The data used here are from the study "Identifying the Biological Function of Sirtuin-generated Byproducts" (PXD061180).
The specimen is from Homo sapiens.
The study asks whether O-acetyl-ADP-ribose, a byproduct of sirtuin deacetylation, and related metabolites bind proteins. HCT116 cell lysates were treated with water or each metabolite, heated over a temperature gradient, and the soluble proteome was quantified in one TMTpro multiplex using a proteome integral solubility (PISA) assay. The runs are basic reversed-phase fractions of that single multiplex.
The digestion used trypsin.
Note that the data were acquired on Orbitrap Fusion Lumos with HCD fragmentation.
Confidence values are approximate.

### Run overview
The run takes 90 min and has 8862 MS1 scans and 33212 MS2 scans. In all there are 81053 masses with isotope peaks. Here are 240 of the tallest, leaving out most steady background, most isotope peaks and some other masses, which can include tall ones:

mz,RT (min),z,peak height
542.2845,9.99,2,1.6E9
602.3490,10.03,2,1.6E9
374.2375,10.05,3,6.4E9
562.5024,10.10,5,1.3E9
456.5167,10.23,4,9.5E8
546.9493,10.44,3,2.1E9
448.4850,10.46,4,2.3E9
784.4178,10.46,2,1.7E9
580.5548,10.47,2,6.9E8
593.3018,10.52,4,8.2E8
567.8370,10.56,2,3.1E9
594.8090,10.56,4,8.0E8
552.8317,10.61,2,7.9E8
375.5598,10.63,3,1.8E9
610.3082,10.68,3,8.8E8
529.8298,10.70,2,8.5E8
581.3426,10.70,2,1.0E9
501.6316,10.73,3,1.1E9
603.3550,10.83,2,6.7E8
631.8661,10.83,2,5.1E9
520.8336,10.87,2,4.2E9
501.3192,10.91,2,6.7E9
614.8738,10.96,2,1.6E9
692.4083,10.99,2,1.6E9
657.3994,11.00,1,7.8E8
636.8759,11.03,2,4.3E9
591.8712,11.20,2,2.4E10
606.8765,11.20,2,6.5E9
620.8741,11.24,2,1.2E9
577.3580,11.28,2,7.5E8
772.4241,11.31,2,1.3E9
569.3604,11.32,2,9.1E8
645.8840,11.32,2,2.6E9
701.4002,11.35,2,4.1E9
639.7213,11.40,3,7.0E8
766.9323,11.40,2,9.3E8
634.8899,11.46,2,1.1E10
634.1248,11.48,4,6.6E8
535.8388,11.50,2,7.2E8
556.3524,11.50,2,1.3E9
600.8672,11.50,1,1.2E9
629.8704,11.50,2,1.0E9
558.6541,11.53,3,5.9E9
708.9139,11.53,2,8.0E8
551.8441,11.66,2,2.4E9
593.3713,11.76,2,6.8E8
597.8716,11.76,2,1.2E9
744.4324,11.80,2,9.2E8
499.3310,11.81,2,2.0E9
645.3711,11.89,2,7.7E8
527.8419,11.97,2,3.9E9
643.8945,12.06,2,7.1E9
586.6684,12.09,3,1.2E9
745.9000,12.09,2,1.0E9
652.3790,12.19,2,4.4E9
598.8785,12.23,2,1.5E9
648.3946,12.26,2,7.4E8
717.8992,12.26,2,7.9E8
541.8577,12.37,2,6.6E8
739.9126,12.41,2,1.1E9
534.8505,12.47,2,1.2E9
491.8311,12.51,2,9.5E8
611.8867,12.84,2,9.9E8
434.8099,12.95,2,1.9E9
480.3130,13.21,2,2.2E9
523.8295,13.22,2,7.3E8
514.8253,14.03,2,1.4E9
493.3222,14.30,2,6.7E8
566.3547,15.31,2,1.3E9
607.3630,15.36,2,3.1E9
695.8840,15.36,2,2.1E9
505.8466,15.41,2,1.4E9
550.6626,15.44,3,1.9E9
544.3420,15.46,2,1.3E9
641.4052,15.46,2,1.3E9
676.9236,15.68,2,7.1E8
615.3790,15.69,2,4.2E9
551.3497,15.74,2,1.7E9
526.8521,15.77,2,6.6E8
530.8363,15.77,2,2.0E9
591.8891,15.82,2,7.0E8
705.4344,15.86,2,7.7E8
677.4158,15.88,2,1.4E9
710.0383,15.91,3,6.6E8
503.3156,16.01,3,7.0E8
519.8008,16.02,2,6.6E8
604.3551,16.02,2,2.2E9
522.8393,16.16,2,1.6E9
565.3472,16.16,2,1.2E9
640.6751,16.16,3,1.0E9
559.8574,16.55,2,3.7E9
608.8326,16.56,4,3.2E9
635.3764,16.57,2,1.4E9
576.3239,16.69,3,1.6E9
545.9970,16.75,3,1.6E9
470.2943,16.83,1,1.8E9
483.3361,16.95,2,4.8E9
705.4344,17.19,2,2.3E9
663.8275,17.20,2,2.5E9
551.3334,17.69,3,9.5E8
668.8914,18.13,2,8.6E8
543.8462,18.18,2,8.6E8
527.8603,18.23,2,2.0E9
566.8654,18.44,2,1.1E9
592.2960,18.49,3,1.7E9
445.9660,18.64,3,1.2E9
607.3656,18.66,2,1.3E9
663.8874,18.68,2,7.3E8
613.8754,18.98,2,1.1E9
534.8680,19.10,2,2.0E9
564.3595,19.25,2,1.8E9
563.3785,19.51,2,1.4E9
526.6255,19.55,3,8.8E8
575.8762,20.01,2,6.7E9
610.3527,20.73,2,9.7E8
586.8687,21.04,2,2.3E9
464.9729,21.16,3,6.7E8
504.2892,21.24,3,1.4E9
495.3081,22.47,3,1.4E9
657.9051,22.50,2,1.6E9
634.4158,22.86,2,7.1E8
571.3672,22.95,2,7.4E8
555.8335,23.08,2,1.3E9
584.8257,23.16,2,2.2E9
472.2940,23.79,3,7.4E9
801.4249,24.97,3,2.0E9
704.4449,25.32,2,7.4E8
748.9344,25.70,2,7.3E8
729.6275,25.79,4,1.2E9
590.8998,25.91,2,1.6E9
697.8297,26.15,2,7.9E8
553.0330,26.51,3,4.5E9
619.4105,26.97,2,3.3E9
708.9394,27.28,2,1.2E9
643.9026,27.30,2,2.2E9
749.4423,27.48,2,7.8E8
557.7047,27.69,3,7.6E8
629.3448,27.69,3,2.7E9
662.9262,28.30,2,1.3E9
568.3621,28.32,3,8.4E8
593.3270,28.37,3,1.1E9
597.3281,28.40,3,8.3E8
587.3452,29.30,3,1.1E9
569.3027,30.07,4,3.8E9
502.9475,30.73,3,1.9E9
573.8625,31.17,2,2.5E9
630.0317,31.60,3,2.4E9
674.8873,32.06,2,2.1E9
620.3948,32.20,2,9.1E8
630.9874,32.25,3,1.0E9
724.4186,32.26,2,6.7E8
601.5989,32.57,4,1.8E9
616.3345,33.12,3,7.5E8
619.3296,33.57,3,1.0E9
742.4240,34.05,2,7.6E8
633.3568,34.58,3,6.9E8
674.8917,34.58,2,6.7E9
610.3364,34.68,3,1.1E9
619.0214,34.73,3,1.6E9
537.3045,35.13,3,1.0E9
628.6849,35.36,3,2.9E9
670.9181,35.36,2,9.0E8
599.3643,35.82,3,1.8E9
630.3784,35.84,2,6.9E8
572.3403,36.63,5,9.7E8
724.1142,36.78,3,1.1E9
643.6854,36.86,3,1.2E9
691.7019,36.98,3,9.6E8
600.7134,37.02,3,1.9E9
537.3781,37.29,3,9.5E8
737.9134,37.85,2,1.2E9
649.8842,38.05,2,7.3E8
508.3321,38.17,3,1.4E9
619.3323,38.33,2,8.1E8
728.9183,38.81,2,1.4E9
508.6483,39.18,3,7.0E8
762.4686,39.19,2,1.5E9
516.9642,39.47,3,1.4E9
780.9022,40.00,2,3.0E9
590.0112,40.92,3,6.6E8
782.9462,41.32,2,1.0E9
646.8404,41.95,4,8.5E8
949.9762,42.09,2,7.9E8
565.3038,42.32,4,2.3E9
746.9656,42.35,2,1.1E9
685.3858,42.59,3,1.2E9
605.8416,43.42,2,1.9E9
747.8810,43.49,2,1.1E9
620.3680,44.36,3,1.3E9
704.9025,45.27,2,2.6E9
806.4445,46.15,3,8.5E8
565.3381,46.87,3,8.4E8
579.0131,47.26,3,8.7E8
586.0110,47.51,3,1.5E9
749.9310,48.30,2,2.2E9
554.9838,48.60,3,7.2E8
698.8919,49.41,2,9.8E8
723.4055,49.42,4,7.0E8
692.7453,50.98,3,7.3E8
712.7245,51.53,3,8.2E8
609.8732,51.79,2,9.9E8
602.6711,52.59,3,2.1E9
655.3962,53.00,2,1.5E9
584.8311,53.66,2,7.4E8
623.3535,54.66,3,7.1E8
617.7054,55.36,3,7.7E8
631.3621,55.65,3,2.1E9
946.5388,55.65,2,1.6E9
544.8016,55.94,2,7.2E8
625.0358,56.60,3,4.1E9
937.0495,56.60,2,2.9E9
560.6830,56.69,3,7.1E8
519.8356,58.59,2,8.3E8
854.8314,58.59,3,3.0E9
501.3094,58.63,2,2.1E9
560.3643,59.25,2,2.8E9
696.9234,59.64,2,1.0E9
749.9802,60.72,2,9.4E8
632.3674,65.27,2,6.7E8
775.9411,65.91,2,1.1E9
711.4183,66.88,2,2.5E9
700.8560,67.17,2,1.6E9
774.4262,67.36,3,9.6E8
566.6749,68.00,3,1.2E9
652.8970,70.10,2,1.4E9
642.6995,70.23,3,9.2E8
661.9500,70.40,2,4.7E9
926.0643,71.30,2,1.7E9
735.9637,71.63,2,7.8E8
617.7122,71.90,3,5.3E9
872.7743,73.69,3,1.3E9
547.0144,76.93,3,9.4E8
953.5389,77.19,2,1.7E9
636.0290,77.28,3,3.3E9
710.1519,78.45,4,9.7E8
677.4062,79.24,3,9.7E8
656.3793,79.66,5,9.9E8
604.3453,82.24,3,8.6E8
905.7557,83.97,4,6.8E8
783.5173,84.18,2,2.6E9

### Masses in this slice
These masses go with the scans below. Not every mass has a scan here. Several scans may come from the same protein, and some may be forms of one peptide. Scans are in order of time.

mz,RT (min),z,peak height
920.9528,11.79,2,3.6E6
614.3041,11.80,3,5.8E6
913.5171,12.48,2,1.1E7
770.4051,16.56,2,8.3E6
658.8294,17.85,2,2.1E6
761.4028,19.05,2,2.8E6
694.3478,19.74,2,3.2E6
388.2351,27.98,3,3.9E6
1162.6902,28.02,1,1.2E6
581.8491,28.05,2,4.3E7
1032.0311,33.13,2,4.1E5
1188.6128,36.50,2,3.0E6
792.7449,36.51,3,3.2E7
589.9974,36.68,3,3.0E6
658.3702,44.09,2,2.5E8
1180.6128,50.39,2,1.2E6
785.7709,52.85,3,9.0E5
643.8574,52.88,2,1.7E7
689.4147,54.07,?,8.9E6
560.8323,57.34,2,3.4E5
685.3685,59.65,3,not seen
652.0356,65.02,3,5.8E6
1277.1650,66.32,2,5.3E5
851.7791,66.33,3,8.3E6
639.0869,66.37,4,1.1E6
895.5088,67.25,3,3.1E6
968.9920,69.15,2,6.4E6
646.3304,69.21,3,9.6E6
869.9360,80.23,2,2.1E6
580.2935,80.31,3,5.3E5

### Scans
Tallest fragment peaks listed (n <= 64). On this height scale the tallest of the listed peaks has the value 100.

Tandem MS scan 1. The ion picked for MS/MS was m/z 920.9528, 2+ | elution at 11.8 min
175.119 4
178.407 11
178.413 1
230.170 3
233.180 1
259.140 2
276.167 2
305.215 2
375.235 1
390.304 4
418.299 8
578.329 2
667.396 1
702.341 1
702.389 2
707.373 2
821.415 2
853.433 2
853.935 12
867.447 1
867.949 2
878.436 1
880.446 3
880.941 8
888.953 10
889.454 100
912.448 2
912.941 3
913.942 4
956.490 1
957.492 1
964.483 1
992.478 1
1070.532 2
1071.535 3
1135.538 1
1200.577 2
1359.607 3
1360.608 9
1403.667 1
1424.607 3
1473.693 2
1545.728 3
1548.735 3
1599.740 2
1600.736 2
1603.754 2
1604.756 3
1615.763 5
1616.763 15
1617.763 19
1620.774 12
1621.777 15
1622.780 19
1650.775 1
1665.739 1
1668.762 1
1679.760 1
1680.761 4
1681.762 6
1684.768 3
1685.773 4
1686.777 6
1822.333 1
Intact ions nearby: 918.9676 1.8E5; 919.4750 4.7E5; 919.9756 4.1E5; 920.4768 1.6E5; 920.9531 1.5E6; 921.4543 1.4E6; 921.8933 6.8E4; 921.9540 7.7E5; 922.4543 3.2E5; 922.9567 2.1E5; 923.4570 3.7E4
Candidate: [TMTpro]-LC[Carbamidomethyl]ENGNM[Oxidation]NNVVTR
Probability correct: 0.90
Peaks accounted for: 175.12 (y1), 259.14 (y2-NH3), 276.17 (y2), 305.22 (intact tag), 375.24 (y3), 390.30 (a1), 418.30 (b1), 578.33 (b2), 702.39 (y6), 707.37 (b3), 821.42 (b4), 878.44 (b5), 888.95 (precursor-CH4SO 2+), 956.49 (y9-CH4SO), 957.49 (y9-CH4SO 13C), 964.48 (a6), 992.48 (b6), 1070.53 (y10-CH4SO), 1359.61 (y12-CH4SO)

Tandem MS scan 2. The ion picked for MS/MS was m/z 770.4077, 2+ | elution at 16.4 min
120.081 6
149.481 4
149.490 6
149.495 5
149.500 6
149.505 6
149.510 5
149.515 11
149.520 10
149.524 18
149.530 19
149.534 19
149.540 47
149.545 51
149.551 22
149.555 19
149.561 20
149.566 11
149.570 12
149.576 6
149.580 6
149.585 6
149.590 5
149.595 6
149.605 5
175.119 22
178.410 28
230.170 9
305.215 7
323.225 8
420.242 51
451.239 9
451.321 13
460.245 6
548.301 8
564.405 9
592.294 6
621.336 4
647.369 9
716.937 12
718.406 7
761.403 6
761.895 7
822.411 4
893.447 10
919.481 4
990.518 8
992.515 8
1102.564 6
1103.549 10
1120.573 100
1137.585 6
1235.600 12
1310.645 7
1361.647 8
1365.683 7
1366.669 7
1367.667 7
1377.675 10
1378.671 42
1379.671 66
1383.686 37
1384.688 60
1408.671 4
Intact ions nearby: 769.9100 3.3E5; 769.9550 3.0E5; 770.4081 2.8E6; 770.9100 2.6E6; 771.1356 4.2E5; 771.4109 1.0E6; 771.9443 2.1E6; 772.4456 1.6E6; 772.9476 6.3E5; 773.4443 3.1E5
Candidate: [TMTpro]-DQVANSAFVER
Probability correct: 0.99
Peaks accounted for: 120.08 (imm. F), 175.12 (y1), 305.22 (intact tag), 420.24 (b1), 548.30 (b2), 621.34 (y5), 647.37 (b3), 718.41 (b4), 761.40 (precursor-H2O 2+), 761.90 (precursor-NH3 2+), 822.41 (y7), 893.45 (y8), 919.48 (b6), 990.52 (b7), 992.52 (y9), 1102.56 (y10-H2O), 1103.55 (y10-NH3), 1120.57 (y10), 1137.59 (b8)

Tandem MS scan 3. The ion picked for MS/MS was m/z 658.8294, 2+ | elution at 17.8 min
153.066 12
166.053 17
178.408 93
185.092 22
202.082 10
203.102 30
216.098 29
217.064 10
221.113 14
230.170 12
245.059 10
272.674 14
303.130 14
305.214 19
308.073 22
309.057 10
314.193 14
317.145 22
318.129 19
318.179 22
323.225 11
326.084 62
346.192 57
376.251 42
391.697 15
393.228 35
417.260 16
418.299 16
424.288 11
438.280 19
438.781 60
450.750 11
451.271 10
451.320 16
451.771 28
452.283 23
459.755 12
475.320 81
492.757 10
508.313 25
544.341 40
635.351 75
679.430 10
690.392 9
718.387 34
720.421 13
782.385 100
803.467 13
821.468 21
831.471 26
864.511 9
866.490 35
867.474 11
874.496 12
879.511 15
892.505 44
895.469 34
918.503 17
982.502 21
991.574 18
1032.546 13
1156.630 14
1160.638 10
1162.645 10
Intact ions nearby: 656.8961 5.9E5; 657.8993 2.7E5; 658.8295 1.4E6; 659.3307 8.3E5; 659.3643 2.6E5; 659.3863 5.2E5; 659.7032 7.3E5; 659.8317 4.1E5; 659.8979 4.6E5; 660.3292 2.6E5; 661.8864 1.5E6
Candidate: [TMTpro]-AVC[Carbamidomethyl]M[Oxidation]LSNTT
Probability correct: 0.99
Peaks accounted for: 203.10 (y2-H2O), 221.11 (y2), 303.13 (internal SNT), 305.21 (intact tag), 317.15 (y3-H2O), 318.13 (y3-NH3), 376.25 (b1), 475.32 (b2), 635.35 (b3), 718.39 (b4-CH4SO), 782.39 (b4), 831.47 (b5-CH4SO), 867.47 (a5), 895.47 (b5), 918.50 (b6-CH4SO), 982.50 (b6), 1032.55 (b7-CH4SO)

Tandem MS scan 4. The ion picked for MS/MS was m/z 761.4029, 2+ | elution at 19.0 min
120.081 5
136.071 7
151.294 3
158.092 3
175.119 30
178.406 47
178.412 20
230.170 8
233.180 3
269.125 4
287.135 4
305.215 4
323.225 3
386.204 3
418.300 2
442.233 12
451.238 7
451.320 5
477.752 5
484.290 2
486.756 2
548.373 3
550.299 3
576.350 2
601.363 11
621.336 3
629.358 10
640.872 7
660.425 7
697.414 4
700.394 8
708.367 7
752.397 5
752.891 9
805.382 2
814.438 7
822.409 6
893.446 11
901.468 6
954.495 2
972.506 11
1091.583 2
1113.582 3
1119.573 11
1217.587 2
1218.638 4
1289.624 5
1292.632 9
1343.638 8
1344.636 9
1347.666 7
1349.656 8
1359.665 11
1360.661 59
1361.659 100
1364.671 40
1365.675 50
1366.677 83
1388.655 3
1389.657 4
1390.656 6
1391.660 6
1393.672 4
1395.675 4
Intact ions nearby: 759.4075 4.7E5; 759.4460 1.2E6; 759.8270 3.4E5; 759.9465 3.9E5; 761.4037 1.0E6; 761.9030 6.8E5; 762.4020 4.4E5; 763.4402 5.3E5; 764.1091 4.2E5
Against scan 2, the neutral mass is about 18.01 Da lighter. Shared peaks include scan 2's y1, y5, y7 and y8. Moved by the same mass: scan 2's b3 to 629.36, b4 to 700.39, b6 to 901.47, b7 to 972.51, b8 to 1119.57.
Candidate: [TMTpro]-D[Dehydrated]QVANSAFVER
Probability correct: 0.85
Peaks accounted for: 120.08 (imm. F), 158.09 (y1-NH3), 175.12 (y1), 287.14 (y2-NH3), 305.22 (intact tag), 386.20 (y3-NH3), 550.30 (y4), 601.36 (a3), 621.34 (y5), 629.36 (b3), 700.39 (b4), 708.37 (y6), 752.40 (precursor-H2O 2+), 752.89 (precursor-NH3 2+), 805.38 (y7-NH3), 814.44 (b5), 822.41 (y7), 893.45 (y8), 901.47 (b6), 954.50 (b7-H2O), 972.51 (b7), 1091.58 (a8), 1119.57 (b8), 1218.64 (b9)

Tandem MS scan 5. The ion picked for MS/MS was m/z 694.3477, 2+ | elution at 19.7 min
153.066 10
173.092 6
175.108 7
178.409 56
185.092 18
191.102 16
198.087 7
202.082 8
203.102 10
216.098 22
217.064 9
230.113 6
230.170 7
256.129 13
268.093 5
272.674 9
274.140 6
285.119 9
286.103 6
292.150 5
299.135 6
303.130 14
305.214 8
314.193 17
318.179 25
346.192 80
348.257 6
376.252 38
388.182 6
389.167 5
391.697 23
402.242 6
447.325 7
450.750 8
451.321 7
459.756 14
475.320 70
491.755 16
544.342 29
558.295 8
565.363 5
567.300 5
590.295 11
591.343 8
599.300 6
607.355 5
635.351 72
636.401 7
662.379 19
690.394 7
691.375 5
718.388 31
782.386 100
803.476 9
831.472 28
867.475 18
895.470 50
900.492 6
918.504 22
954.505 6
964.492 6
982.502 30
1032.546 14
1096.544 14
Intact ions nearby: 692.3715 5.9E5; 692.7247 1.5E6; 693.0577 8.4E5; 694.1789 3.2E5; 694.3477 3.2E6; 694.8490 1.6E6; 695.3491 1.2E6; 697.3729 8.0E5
Compared with scan 3, the neutral mass is about 71.04 Da heavier. The peaks in common include that scan's b1, b2, b3, b4, b5 and b6. Shifted by that mass: scan 3's y2 to 292.15 (y3 here).
Candidate: [TMTpro]-AVC[Carbamidomethyl]M[Oxidation]LSNTTA
Probability correct: 0.99
Peaks accounted for: 173.09 (y2-H2O), 191.10 (y2), 274.14 (y3-H2O), 285.12 (internal SNT-H2O), 292.15 (y3), 303.13 (internal SNT), 305.21 (intact tag), 348.26 (a1), 376.25 (b1), 388.18 (y4-H2O), 389.17 (y4-NH3), 447.33 (a2), 475.32 (b2), 607.36 (a3), 635.35 (b3), 718.39 (b4-CH4SO), 782.39 (b4), 831.47 (b5-CH4SO), 867.48 (a5), 895.47 (b5), 918.50 (b6-CH4SO), 954.51 (a6), 964.49 (b6-H2O), 982.50 (b6), 1032.55 (b7-CH4SO), 1096.54 (b7)

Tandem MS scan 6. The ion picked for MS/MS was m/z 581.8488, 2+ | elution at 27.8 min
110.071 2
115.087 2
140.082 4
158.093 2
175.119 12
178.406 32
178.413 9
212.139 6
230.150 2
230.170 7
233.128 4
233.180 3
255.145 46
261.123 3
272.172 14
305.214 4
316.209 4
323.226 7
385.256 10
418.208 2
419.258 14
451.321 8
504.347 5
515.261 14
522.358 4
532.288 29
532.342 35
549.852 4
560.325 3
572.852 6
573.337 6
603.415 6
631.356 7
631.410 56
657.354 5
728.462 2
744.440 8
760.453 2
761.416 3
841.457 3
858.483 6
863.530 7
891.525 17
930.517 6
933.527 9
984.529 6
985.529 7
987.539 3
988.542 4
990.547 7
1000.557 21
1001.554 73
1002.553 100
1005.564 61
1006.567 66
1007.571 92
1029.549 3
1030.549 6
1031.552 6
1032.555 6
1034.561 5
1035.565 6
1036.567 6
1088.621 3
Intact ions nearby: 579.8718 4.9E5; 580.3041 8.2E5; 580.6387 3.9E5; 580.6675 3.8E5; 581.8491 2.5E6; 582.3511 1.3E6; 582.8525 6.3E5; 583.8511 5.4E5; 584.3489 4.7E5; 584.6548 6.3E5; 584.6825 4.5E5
Candidate: [TMTpro]-NLVPYPR
Probability correct: 0.99
Peaks accounted for: 158.09 (y1-NH3), 175.12 (y1), 255.15 (y2-NH3), 272.17 (y2), 305.21 (intact tag), 418.21 (y3-NH3), 419.26 (b1), 504.35 (a2), 515.26 (y4-NH3), 532.29 (y4), 532.34 (b2), 573.34 (precursor-NH3 2+), 603.42 (a3), 631.36 (y5), 631.41 (b3), 728.46 (b4), 744.44 (y6), 863.53 (a5), 891.53 (b5)

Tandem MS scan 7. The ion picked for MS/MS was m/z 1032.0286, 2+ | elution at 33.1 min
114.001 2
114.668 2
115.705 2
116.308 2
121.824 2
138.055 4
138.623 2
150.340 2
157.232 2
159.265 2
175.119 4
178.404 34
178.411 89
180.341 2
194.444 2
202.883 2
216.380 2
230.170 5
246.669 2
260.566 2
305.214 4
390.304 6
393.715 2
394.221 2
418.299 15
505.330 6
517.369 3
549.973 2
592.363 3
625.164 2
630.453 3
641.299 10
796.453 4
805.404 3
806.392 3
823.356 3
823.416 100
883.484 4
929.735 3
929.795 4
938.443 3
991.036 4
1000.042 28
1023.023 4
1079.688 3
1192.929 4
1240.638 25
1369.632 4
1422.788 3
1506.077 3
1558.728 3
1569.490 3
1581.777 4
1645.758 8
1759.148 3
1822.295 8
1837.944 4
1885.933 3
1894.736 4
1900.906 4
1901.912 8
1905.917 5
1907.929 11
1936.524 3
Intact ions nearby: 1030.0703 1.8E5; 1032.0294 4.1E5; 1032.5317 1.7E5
Candidate: [TMTpro]-LSSGFSLEDPQTHANR
Probability correct: 0.99
Peaks accounted for: 175.12 (y1), 305.21 (intact tag), 390.30 (a1), 418.30 (b1), 505.33 (b2), 592.36 (b3), 796.45 (b5), 805.40 (y7-H2O), 806.39 (y7-NH3), 823.42 (y7), 883.48 (b6), 938.44 (y8), 1023.02 (precursor-H2O 2+), 1240.64 (b9), 1558.73 (y14), 1645.76 (y15)

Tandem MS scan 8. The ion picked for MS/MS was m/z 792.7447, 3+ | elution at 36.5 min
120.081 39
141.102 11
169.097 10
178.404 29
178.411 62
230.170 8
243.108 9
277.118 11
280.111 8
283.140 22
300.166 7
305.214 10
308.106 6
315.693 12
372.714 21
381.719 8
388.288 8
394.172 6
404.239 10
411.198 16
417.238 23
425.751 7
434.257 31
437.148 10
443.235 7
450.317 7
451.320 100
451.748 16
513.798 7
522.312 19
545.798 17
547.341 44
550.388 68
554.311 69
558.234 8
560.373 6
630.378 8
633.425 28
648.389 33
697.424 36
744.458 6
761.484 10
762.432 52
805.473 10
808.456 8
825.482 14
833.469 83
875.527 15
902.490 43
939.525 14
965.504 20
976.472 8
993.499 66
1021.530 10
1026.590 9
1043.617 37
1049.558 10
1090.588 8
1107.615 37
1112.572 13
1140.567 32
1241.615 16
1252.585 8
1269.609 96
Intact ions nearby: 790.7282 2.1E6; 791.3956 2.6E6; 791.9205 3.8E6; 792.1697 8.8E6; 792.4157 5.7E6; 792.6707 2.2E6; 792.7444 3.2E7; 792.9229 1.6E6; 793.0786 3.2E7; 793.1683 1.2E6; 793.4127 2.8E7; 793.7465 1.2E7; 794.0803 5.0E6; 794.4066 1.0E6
Candidate: [TMTpro]-EITNAC[Carbamidomethyl]FEPANQM[Oxidation]VK[TMTpro]
Probability correct: 0.99
Peaks accounted for: 120.08 (imm. F), 141.10 (internal PA-CO), 169.10 (internal PA), 243.11 (internal NQ), 277.12 (internal FE), 280.11 (internal C[Carbamidomethyl]F-CO), 283.14 (internal PAN), 305.21 (intact tag), 308.11 (internal C[Carbamidomethyl]F), 411.20 (internal PANQ), 434.26 (b1), 437.15 (internal C[Carbamidomethyl]FE), 451.32 (y1), 522.31 (y7-CH4SO 2+), 545.80 (y7-NH3 2+), 547.34 (b2), 550.39 (y2), 554.31 (y7 2+), 558.23 (internal PANQM[Oxidation]), 630.38 (b3-H2O), 633.43 (y3-CH4SO), 648.39 (b3), 697.42 (y3), 761.48 (y4-CH4SO), 762.43 (b4), 805.47 (a5), 808.46 (y4-NH3), 825.48 (y4), 833.47 (b5), 875.53 (y5-CH4SO), 939.53 (y5), 965.50 (a6), 976.47 (b6-NH3), 993.50 (b6), 1043.62 (y7-CH4SO), 1090.59 (y7-NH3), 1107.62 (y7), 1112.57 (a7), 1140.57 (b7), 1241.62 (a8), 1252.59 (b8-NH3), 1269.61 (b8)

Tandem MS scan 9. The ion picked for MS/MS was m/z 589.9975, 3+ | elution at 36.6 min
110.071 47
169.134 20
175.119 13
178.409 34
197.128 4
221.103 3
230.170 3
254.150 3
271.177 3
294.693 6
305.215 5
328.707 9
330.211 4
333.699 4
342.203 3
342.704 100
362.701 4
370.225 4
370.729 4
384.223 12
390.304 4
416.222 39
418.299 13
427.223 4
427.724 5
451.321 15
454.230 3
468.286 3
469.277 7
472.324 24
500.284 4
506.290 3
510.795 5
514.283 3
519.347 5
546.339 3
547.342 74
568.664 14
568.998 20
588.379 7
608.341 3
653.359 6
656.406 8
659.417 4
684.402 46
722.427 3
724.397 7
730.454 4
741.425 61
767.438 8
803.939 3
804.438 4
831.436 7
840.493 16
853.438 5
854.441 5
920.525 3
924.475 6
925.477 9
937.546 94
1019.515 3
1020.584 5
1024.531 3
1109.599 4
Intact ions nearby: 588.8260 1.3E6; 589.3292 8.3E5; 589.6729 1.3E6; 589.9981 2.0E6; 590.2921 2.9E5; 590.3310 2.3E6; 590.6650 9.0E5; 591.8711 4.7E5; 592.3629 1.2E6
Candidate: [TMTpro]-LEHM[Oxidation]PVGPDAILR
Probability correct: 0.95
Peaks accounted for: 110.07 (imm. H), 169.13 (internal PV-CO), 175.12 (y1), 197.13 (internal PV), 254.15 (internal PVG), 271.18 (y2-NH3), 305.22 (intact tag), 333.70 (b3-H2O 2+), 342.70 (b3 2+), 362.70 (y7-NH3 2+), 390.30 (a1), 416.22 (b4 2+), 418.30 (b1), 469.28 (y9 2+), 472.32 (y4), 514.28 (b6 2+), 519.35 (a2), 547.34 (b2), 568.66 (precursor-CH4SO 3+), 569.00 (precursor-CH4SO 3+ 13C), 656.41 (a3), 684.40 (b3), 724.40 (y7-NH3), 741.43 (y7), 767.44 (b4-CH4SO), 831.44 (b4), 840.49 (y8), 920.53 (y9-NH3), 937.55 (y9), 1020.58 (y10-CH4SO)

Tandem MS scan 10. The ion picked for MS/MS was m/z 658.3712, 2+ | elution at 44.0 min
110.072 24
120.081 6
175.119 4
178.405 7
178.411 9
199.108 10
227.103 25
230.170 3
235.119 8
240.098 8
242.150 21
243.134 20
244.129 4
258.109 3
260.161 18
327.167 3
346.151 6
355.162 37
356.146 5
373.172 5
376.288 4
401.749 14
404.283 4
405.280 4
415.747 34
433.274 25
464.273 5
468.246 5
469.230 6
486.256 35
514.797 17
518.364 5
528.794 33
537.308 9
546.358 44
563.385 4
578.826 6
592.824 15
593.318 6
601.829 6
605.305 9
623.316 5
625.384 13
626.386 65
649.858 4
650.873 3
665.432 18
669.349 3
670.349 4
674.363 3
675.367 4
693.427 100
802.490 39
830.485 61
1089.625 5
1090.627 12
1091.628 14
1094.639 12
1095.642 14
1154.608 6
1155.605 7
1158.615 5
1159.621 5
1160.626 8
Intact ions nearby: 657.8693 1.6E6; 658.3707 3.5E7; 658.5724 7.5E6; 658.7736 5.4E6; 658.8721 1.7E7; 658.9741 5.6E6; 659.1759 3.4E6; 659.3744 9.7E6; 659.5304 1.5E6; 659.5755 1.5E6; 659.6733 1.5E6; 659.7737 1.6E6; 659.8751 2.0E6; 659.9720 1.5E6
Candidate: [TMTpro]-QLFHPEQL
Probability correct: 0.85
Close rivals: [TMTpro]-QIFHPEQL (prob. 0.15)
The I/L forms fit the peaks equally well.
Peaks accounted for under the best match: 110.07 (imm. H), 120.08 (imm. F), 199.11 (internal PE-CO), 227.10 (internal PE), 235.12 (internal HP), 240.10 (internal EQ-H2O), 242.15 (y2-H2O), 243.13 (y2-NH3), 258.11 (internal EQ), 260.16 (y2), 355.16 (internal PEQ), 405.28 (a1), 415.75 (b4 2+), 433.27 (b1), 464.27 (b5 2+), 468.25 (y4-H2O), 469.23 (y4-NH3), 486.26 (y4), 518.36 (a2), 528.79 (b6 2+), 546.36 (b2), 592.82 (b7 2+), 605.31 (y5-H2O), 623.32 (y5), 649.86 (precursor-NH3 2+), 665.43 (a3), 693.43 (b3), 802.49 (a4), 830.49 (b4)

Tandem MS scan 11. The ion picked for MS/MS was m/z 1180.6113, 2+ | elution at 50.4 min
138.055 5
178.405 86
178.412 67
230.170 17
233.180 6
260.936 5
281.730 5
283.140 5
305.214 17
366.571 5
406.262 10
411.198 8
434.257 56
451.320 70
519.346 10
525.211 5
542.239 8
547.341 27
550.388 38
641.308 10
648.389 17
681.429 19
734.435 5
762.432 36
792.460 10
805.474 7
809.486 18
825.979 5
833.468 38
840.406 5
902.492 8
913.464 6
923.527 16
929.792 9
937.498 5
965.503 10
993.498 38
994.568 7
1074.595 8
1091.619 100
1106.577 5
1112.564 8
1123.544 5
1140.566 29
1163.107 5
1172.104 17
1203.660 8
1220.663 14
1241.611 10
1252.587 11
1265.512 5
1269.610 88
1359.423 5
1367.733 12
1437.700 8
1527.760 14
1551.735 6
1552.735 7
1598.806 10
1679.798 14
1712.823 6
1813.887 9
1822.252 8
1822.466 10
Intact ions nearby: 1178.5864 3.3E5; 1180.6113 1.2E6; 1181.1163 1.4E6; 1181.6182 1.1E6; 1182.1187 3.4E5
Compared with scan 8, this peptide measures about 16.00 Da lighter. Shared peaks include that scan's b3, b4, b5, b6, b7, b8, y1 and y2. Moved by the same mass: that scan's y3 to 681.43, y4 to 809.49, y5 to 923.53, y7 to 1091.62.
Candidate: [TMTpro]-EITNAC[Carbamidomethyl]FEPANQMVK[TMTpro]
Probability correct: 0.99
Peaks accounted for: 283.14 (internal PAN), 305.21 (intact tag), 406.26 (a1), 411.20 (internal PANQ), 434.26 (b1), 451.32 (y1), 519.35 (a2), 542.24 (internal PANQM), 547.34 (b2), 550.39 (y2), 641.31 (internal PANQMV), 648.39 (b3), 681.43 (y3), 734.44 (a4), 762.43 (b4), 792.46 (y4-NH3), 805.47 (a5), 809.49 (y4), 833.47 (b5), 923.53 (y5), 965.50 (a6), 993.50 (b6), 994.57 (y6), 1074.60 (y7-NH3), 1091.62 (y7), 1123.54 (b7-NH3), 1140.57 (b7), 1172.10 (precursor-NH3 2+), 1220.66 (y8), 1241.61 (a8), 1252.59 (b8-NH3), 1269.61 (b8), 1367.73 (y9), 1437.70 (b10), 1527.76 (y10), 1551.74 (b11), 1552.74 (b11 13C), 1598.81 (y11), 1679.80 (b12), 1813.89 (y13)

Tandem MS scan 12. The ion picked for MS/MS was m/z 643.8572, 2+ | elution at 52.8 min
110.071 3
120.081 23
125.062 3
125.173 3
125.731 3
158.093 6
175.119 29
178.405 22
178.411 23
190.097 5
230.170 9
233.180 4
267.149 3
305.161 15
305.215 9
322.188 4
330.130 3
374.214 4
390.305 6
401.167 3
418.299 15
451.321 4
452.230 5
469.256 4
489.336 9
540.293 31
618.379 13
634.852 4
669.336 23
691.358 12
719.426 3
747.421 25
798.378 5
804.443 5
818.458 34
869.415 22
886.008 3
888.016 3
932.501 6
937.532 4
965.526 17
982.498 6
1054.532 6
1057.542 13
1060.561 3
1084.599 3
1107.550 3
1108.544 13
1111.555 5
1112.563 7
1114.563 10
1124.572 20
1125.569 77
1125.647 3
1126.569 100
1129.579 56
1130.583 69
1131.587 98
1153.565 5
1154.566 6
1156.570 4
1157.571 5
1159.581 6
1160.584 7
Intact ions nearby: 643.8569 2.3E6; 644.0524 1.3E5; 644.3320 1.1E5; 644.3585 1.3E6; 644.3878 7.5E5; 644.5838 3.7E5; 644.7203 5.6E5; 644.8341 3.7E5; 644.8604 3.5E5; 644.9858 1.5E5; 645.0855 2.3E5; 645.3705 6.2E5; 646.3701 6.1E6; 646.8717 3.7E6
Candidate: [TMTpro]-LAEEAFFR
Probability correct: 0.99
Peaks accounted for: 120.08 (imm. F), 158.09 (y1-NH3), 175.12 (y1), 305.16 (y2-NH3), 305.22 (intact tag), 322.19 (y2), 330.13 (internal AEE), 390.31 (a1), 401.17 (internal AEEA), 418.30 (b1), 452.23 (y3-NH3), 469.26 (y3), 489.34 (b2), 540.29 (y4), 618.38 (b3), 634.85 (precursor-H2O 2+), 669.34 (y5), 719.43 (a4), 747.42 (b4), 798.38 (y6), 818.46 (b5), 869.42 (y7), 937.53 (a6), 965.53 (b6)

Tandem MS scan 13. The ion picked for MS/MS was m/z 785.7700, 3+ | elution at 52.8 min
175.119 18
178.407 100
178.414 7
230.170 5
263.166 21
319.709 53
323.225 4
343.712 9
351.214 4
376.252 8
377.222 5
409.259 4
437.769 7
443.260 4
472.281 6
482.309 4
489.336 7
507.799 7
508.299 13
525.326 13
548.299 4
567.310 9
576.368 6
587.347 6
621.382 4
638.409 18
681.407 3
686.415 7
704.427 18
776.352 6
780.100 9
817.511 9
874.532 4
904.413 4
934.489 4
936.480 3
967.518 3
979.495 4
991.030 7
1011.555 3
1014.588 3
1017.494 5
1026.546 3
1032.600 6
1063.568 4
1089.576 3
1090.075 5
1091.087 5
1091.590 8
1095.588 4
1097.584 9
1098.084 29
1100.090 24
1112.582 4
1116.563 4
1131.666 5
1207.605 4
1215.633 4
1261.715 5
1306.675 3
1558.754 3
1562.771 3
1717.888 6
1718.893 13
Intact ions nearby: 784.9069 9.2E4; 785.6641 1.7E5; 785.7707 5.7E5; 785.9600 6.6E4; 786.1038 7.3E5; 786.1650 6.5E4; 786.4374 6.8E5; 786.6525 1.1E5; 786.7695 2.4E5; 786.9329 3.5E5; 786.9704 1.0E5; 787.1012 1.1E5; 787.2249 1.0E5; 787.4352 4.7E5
Candidate: [TMTpro]-ALSQLGSAVEVNEDIPPRR
Probability correct: 0.99
Peaks accounted for: 175.12 (y1), 263.17 (y4 2+), 319.71 (y5 2+), 351.21 (internal PPR), 376.25 (b1), 377.22 (y6 2+), 489.34 (b2), 508.30 (y4-NH3), 525.33 (y4), 548.30 (y9 2+), 576.37 (b3), 621.38 (y5-NH3), 638.41 (y5), 686.42 (b4-H2O), 704.43 (b4), 780.10 (precursor-NH3 3+), 817.51 (b5), 874.53 (b6), 979.50 (y8-NH3), 1014.59 (b8-H2O), 1032.60 (b8), 1091.09 (b18 2+), 1091.59 (b18 2+ 13C), 1095.59 (y9), 1131.67 (b9), 1207.61 (y10-NH3), 1306.68 (y11-NH3), 1717.89 (b14), 1718.89 (b14 13C)

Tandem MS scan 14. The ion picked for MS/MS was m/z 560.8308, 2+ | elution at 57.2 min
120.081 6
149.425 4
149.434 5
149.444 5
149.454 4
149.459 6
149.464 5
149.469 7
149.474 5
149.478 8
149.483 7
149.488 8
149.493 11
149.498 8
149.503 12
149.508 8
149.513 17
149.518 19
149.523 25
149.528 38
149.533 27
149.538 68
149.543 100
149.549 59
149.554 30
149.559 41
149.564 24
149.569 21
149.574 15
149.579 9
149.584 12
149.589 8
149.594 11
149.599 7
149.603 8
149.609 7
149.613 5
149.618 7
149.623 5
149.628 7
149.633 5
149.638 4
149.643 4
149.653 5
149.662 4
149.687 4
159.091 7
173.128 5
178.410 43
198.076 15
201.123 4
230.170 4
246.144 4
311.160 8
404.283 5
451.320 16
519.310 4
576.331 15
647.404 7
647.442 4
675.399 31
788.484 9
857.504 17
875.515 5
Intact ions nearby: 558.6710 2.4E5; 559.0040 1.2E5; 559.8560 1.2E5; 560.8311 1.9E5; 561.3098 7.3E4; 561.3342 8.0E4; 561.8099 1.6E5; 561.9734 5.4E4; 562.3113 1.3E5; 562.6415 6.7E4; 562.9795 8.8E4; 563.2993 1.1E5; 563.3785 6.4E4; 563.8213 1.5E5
Candidate: [TMTpro]-VDGVLSLN
Probability correct: 0.70
Peaks accounted for: 246.14 (y2), 404.28 (b1), 519.31 (b2), 576.33 (b3), 647.40 (a4), 675.40 (b4), 788.48 (b5), 857.50 (b6-H2O), 875.52 (b6)

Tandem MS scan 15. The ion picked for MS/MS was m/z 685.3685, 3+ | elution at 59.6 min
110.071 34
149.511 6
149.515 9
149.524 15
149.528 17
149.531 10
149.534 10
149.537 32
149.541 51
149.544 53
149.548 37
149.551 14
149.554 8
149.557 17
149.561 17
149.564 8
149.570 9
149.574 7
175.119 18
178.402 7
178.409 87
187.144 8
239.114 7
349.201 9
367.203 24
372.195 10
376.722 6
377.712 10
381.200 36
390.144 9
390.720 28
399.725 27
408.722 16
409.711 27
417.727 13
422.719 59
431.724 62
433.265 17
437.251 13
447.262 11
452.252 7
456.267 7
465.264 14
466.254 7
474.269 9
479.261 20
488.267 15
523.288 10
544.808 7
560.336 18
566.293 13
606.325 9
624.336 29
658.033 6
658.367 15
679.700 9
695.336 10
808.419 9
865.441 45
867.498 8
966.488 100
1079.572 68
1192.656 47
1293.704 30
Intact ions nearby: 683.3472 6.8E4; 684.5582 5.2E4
Candidate: [TMTpro]-M[Oxidation]ATHTLITGLEEYVR
Probability correct: 0.99
Peaks accounted for: 110.07 (imm. H), 175.12 (y1), 239.11 (internal TH), 372.20 (b4-H2O 2+), 381.20 (b4 2+), 422.72 (b5-H2O 2+), 431.72 (b5 2+), 437.25 (y3), 452.25 (b1), 479.26 (b6-H2O 2+), 488.27 (b6 2+), 523.29 (b2), 544.81 (b7 2+), 560.34 (b3-CH4SO), 566.29 (y4), 606.33 (b3-H2O), 624.34 (b3), 679.70 (precursor-NH3 3+), 695.34 (y5), 808.42 (y6), 865.44 (y7), 966.49 (y8), 1079.57 (y9), 1192.66 (y10), 1293.70 (y11)

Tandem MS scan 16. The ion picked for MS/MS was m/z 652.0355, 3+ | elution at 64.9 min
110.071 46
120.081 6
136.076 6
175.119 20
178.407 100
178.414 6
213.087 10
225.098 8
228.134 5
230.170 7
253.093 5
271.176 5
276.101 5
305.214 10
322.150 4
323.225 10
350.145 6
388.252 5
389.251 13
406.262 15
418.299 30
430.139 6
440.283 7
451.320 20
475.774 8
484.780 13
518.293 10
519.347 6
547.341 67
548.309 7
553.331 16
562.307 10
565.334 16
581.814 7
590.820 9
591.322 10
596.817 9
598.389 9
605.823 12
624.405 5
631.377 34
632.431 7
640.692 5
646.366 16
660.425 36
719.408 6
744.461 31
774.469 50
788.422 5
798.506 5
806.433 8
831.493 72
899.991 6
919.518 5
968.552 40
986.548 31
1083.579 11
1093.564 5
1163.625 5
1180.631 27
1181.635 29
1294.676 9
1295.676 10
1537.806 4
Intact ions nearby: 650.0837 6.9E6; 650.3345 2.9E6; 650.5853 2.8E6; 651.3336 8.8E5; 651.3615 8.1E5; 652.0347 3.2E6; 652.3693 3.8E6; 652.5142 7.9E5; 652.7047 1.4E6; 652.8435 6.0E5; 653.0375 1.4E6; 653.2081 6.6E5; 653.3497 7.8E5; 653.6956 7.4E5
Candidate: [TMTpro]-LEINPDHSIIETLR
Probability correct: 0.99
Peaks accounted for: 110.07 (imm. H), 175.12 (y1), 213.09 (internal PD), 225.10 (internal HS), 228.13 (internal IN), 253.09 (internal DH), 271.18 (y2-NH3), 305.21 (intact tag), 350.15 (internal PDH), 389.25 (y3), 418.30 (b1), 475.77 (y8-H2O 2+), 484.78 (y8 2+), 518.29 (y4), 519.35 (a2), 547.34 (b2), 562.31 (b7 2+), 581.81 (y10-H2O 2+), 590.82 (y10 2+), 591.32 (y10 2+ 13C), 596.82 (b8-H2O 2+), 605.82 (b8 2+), 631.38 (y5), 632.43 (a3), 646.37 (precursor-NH3 3+), 660.43 (b3), 744.46 (y6), 774.47 (b4), 831.49 (y7), 968.55 (y8), 986.55 (b6), 1083.58 (y9), 1180.63 (y10), 1181.64 (y10 13C), 1294.68 (y11), 1295.68 (y11 13C)

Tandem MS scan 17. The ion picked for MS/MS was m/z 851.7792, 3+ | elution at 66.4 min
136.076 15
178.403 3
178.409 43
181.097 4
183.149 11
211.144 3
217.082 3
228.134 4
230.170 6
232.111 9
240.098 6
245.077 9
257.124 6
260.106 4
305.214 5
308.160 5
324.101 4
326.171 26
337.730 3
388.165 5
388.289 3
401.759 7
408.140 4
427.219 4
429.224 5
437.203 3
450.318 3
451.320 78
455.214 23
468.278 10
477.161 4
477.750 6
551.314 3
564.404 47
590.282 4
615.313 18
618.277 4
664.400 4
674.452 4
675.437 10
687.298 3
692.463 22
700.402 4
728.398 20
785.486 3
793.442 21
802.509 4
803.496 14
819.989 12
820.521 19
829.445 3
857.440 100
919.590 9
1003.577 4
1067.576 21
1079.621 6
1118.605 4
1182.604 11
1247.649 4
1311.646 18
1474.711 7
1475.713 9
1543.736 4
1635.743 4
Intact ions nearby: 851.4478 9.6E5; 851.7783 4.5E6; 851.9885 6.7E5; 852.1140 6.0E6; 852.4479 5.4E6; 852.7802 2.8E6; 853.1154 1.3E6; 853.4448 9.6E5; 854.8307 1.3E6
Candidate: [TMTpro]-YM[Oxidation]IEPIDEYC[Carbamidomethyl]VQQLK[TMTpro]
Probability correct: 0.99
Peaks accounted for: 136.08 (imm. Y), 183.15 (internal PI-CO), 211.14 (internal PI), 217.08 (internal DE-CO), 228.13 (internal VQ), 232.11 (internal C[Carbamidomethyl]V-CO), 245.08 (internal DE), 257.12 (internal QQ), 260.11 (internal C[Carbamidomethyl]V), 305.21 (intact tag), 324.10 (internal YC[Carbamidomethyl]), 326.17 (internal PID), 388.17 (internal C[Carbamidomethyl]VQ), 408.14 (internal DEY), 451.32 (y1), 455.21 (internal EPID), 468.28 (b1), 551.31 (b2-CH4SO), 564.40 (y2), 615.31 (b2), 618.28 (internal PIDEY), 664.40 (b3-CH4SO), 674.45 (y3-H2O), 675.44 (y3-NH3), 692.46 (y3), 700.40 (a3), 728.40 (b3), 793.44 (b4-CH4SO), 802.51 (y4-H2O), 803.50 (y4-NH3), 820.52 (y4), 829.45 (a4), 857.44 (b4), 919.59 (y5), 1003.58 (b6-CH4SO), 1067.58 (b6), 1079.62 (y6), 1118.61 (b7-CH4SO), 1182.60 (b7), 1247.65 (b8-CH4SO), 1311.65 (b8), 1474.71 (b9), 1475.71 (b9 13C)

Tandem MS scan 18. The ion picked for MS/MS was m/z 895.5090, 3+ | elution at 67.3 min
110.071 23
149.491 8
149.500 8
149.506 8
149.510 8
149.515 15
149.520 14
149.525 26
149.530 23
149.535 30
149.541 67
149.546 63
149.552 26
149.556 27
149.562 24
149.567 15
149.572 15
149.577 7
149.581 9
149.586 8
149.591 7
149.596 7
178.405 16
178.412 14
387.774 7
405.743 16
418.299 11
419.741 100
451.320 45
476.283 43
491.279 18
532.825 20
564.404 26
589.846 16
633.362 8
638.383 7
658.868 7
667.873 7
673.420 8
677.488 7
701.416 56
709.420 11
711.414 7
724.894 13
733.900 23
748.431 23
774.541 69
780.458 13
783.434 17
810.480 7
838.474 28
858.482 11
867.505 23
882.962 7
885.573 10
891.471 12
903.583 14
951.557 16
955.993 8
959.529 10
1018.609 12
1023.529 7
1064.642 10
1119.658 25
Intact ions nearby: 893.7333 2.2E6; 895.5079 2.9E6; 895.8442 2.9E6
Candidate: [TMTpro]-GEPLHIINSSNVTDEPLLK[TMTpro]
Probability correct: 0.99
Peaks accounted for: 110.07 (imm. H), 387.77 (y4 2+), 419.74 (b5 2+), 451.32 (y1), 476.28 (b6 2+), 491.28 (b2), 532.83 (b7 2+), 564.40 (y2), 589.85 (b8 2+), 633.36 (b9 2+), 667.87 (b10-H2O 2+), 673.42 (a4), 677.49 (y3), 701.42 (b4), 724.89 (b11-H2O 2+), 733.90 (b11 2+), 774.54 (y4), 783.43 (b12 2+), 810.48 (a5), 838.47 (b5), 858.48 (y13-H2O 2+), 882.96 (b14-NH3 2+), 885.57 (y5-H2O), 891.47 (b14 2+), 903.58 (y5), 951.56 (b6), 955.99 (b15 2+), 1018.61 (y6), 1064.64 (b7), 1119.66 (y7)
Probably mixed in: [TMTpro]-VYAAATEDM[Oxidation]DC[Carbamidomethyl]LTFGSPVLM[Oxidation]R (3+), giving 638.38 (b3), 709.42 (b4), 780.46 (b5), 1023.53 (y9)

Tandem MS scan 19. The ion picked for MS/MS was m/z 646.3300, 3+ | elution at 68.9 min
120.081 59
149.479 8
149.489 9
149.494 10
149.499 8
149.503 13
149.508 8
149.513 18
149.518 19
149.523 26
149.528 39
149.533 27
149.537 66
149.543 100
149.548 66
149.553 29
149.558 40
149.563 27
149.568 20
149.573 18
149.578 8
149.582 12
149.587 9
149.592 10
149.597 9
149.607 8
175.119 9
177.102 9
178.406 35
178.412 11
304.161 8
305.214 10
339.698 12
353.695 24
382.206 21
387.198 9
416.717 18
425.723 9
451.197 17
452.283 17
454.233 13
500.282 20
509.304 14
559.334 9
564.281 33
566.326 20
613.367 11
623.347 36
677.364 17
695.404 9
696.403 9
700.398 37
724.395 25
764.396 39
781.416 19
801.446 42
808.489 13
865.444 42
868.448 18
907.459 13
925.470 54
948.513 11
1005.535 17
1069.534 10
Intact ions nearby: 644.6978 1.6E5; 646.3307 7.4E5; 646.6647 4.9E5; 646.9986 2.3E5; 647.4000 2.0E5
Candidate: [TMTpro]-FGGGTGSGFTSLLM[Oxidation]ER
Probability correct: 0.99
Peaks accounted for: 120.08 (imm. F), 175.12 (y1), 304.16 (y2), 305.21 (intact tag), 387.20 (y3-CH4SO), 451.20 (y3), 452.28 (b1), 500.28 (y4-CH4SO), 509.30 (b2), 564.28 (y4), 566.33 (b3), 613.37 (y5-CH4SO), 623.35 (b4), 677.36 (y5), 696.40 (a5), 700.40 (y6-CH4SO), 724.40 (b5), 764.40 (y6), 781.42 (b6), 801.45 (y7-CH4SO), 865.44 (y7), 868.45 (b7), 907.46 (b8-H2O), 925.47 (b8), 948.51 (y8-CH4SO), 1005.54 (y9-CH4SO), 1069.53 (y9)

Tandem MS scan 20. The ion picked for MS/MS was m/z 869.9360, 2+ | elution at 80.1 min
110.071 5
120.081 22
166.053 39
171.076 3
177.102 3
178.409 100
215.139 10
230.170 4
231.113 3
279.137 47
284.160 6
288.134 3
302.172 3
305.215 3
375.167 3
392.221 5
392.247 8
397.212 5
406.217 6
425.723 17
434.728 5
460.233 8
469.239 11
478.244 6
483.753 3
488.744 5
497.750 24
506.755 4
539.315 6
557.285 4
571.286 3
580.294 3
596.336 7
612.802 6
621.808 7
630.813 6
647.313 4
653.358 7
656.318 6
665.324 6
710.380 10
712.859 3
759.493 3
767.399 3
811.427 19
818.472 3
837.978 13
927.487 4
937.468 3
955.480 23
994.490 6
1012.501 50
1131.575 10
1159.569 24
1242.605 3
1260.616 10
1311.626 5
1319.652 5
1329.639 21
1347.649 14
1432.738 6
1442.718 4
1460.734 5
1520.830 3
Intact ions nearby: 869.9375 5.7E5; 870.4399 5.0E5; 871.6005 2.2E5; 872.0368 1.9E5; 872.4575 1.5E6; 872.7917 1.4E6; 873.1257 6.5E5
Candidate: [TMTpro]-SFGGGTGSGFTSLLM[Oxidation]
Probability correct: 0.99
Peaks accounted for: 120.08 (imm. F), 166.05 (y1), 215.14 (y2-CH4SO), 279.14 (y2), 284.16 (internal TSL-H2O), 302.17 (internal TSL), 305.22 (intact tag), 392.22 (y3), 392.25 (b1), 539.32 (b2), 596.34 (b3), 653.36 (b4), 710.38 (b5), 811.43 (b6), 927.49 (a8), 937.47 (b8-H2O), 955.48 (b8), 994.49 (b9-H2O), 1012.50 (b9), 1131.58 (a10), 1159.57 (b10), 1242.61 (b11-H2O), 1260.62 (b11), 1319.65 (a12), 1329.64 (b12-H2O), 1347.65 (b12), 1432.74 (a13), 1442.72 (b13-H2O), 1460.73 (b13)

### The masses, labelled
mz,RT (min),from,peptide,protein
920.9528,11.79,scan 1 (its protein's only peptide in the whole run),[TMTpro]-LC[Carbamidomethyl]ENGNM[Oxidation]NNVVTR,USP15 (rests on one peptide)
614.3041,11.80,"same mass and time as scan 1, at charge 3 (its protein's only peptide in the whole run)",[TMTpro]-LC[Carbamidomethyl]ENGNM[Oxidation]NNVVTR,USP15 (rests on one peptide)
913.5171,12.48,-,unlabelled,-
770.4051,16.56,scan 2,[TMTpro]-DQVANSAFVER,HSP90AA1
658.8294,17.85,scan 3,[TMTpro]-AVC[Carbamidomethyl]M[Oxidation]LSNTT,TUBA1B (or a close relative)
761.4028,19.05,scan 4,[TMTpro]-D[Dehydrated]QVANSAFVER,HSP90AA1
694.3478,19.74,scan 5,[TMTpro]-AVC[Carbamidomethyl]M[Oxidation]LSNTTA,TUBA1B (or a close relative)
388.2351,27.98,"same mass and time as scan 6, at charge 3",[TMTpro]-NLVPYPR,TUBA1B (or a close relative)
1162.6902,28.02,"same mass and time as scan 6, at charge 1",[TMTpro]-NLVPYPR,TUBA1B (or a close relative)
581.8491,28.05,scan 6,[TMTpro]-NLVPYPR,TUBA1B (or a close relative)
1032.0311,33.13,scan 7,[TMTpro]-LSSGFSLEDPQTHANR,HSP90AA1
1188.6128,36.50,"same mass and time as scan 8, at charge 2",[TMTpro]-EITNAC[Carbamidomethyl]FEPANQM[Oxidation]VK[TMTpro],TUBA1B (or a close relative)
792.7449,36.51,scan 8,[TMTpro]-EITNAC[Carbamidomethyl]FEPANQM[Oxidation]VK[TMTpro],TUBA1B (or a close relative)
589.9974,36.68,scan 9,[TMTpro]-LEHM[Oxidation]PVGPDAILR,BAG6
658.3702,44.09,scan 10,[TMTpro]-QLFHPEQL,TUBA1B (or a close relative)
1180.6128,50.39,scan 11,[TMTpro]-EITNAC[Carbamidomethyl]FEPANQMVK[TMTpro],TUBA1B (or a close relative)
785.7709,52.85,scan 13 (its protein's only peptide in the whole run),[TMTpro]-ALSQLGSAVEVNEDIPPRR,STAMBP (rests on one peptide)
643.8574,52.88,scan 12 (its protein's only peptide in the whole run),[TMTpro]-LAEEAFFR,FURIN (rests on one peptide)
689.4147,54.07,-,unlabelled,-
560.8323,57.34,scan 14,[TMTpro]-VDGVLSLN (uncertain),"VPS13C (or a close relative), if the peptide is right"
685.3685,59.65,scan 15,[TMTpro]-M[Oxidation]ATHTLITGLEEYVR,BAG6
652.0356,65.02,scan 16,[TMTpro]-LEINPDHSIIETLR,HSP90AA1
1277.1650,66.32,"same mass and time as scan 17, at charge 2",[TMTpro]-YM[Oxidation]IEPIDEYC[Carbamidomethyl]VQQLK[TMTpro],HSP90AA1
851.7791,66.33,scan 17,[TMTpro]-YM[Oxidation]IEPIDEYC[Carbamidomethyl]VQQLK[TMTpro],HSP90AA1
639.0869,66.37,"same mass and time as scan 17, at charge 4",[TMTpro]-YM[Oxidation]IEPIDEYC[Carbamidomethyl]VQQLK[TMTpro],HSP90AA1
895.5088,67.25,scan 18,[TMTpro]-GEPLHIINSSNVTDEPLLK[TMTpro],VPS13C
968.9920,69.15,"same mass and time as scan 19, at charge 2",[TMTpro]-FGGGTGSGFTSLLM[Oxidation]ER,TUBA1B (or a close relative)
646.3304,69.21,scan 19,[TMTpro]-FGGGTGSGFTSLLM[Oxidation]ER,TUBA1B (or a close relative)
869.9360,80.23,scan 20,[TMTpro]-SFGGGTGSGFTSLLM[Oxidation],TUBA1B (or a close relative)
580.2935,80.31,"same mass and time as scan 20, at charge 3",[TMTpro]-SFGGGTGSGFTSLLM[Oxidation],TUBA1B (or a close relative)

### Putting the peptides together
- Scans 2, 4, 7, 16 and 17: 4 peptides of Heat shock protein HSP 90-alpha (HSP90AA1, P07900). These scans cover residues 500-510, 520-534, 634-647 and 672-687 of its 732 residues.
- Scans 3, 5, 6, 8, 10, 11, 19 and 20: 7 peptides of Tubulin alpha-1B chain (TUBA1B, P68363). These scans cover residues 85-92, 140-156, 258-264, 290-304 and 374-383 of its 451 residues. Each could also come from a close relative.
- Scans 9 and 15: 2 peptides of Large proline-rich protein BAG6 (BAG6, P46379). These scans cover residues 806-820 and 926-938 of its 1132 residues.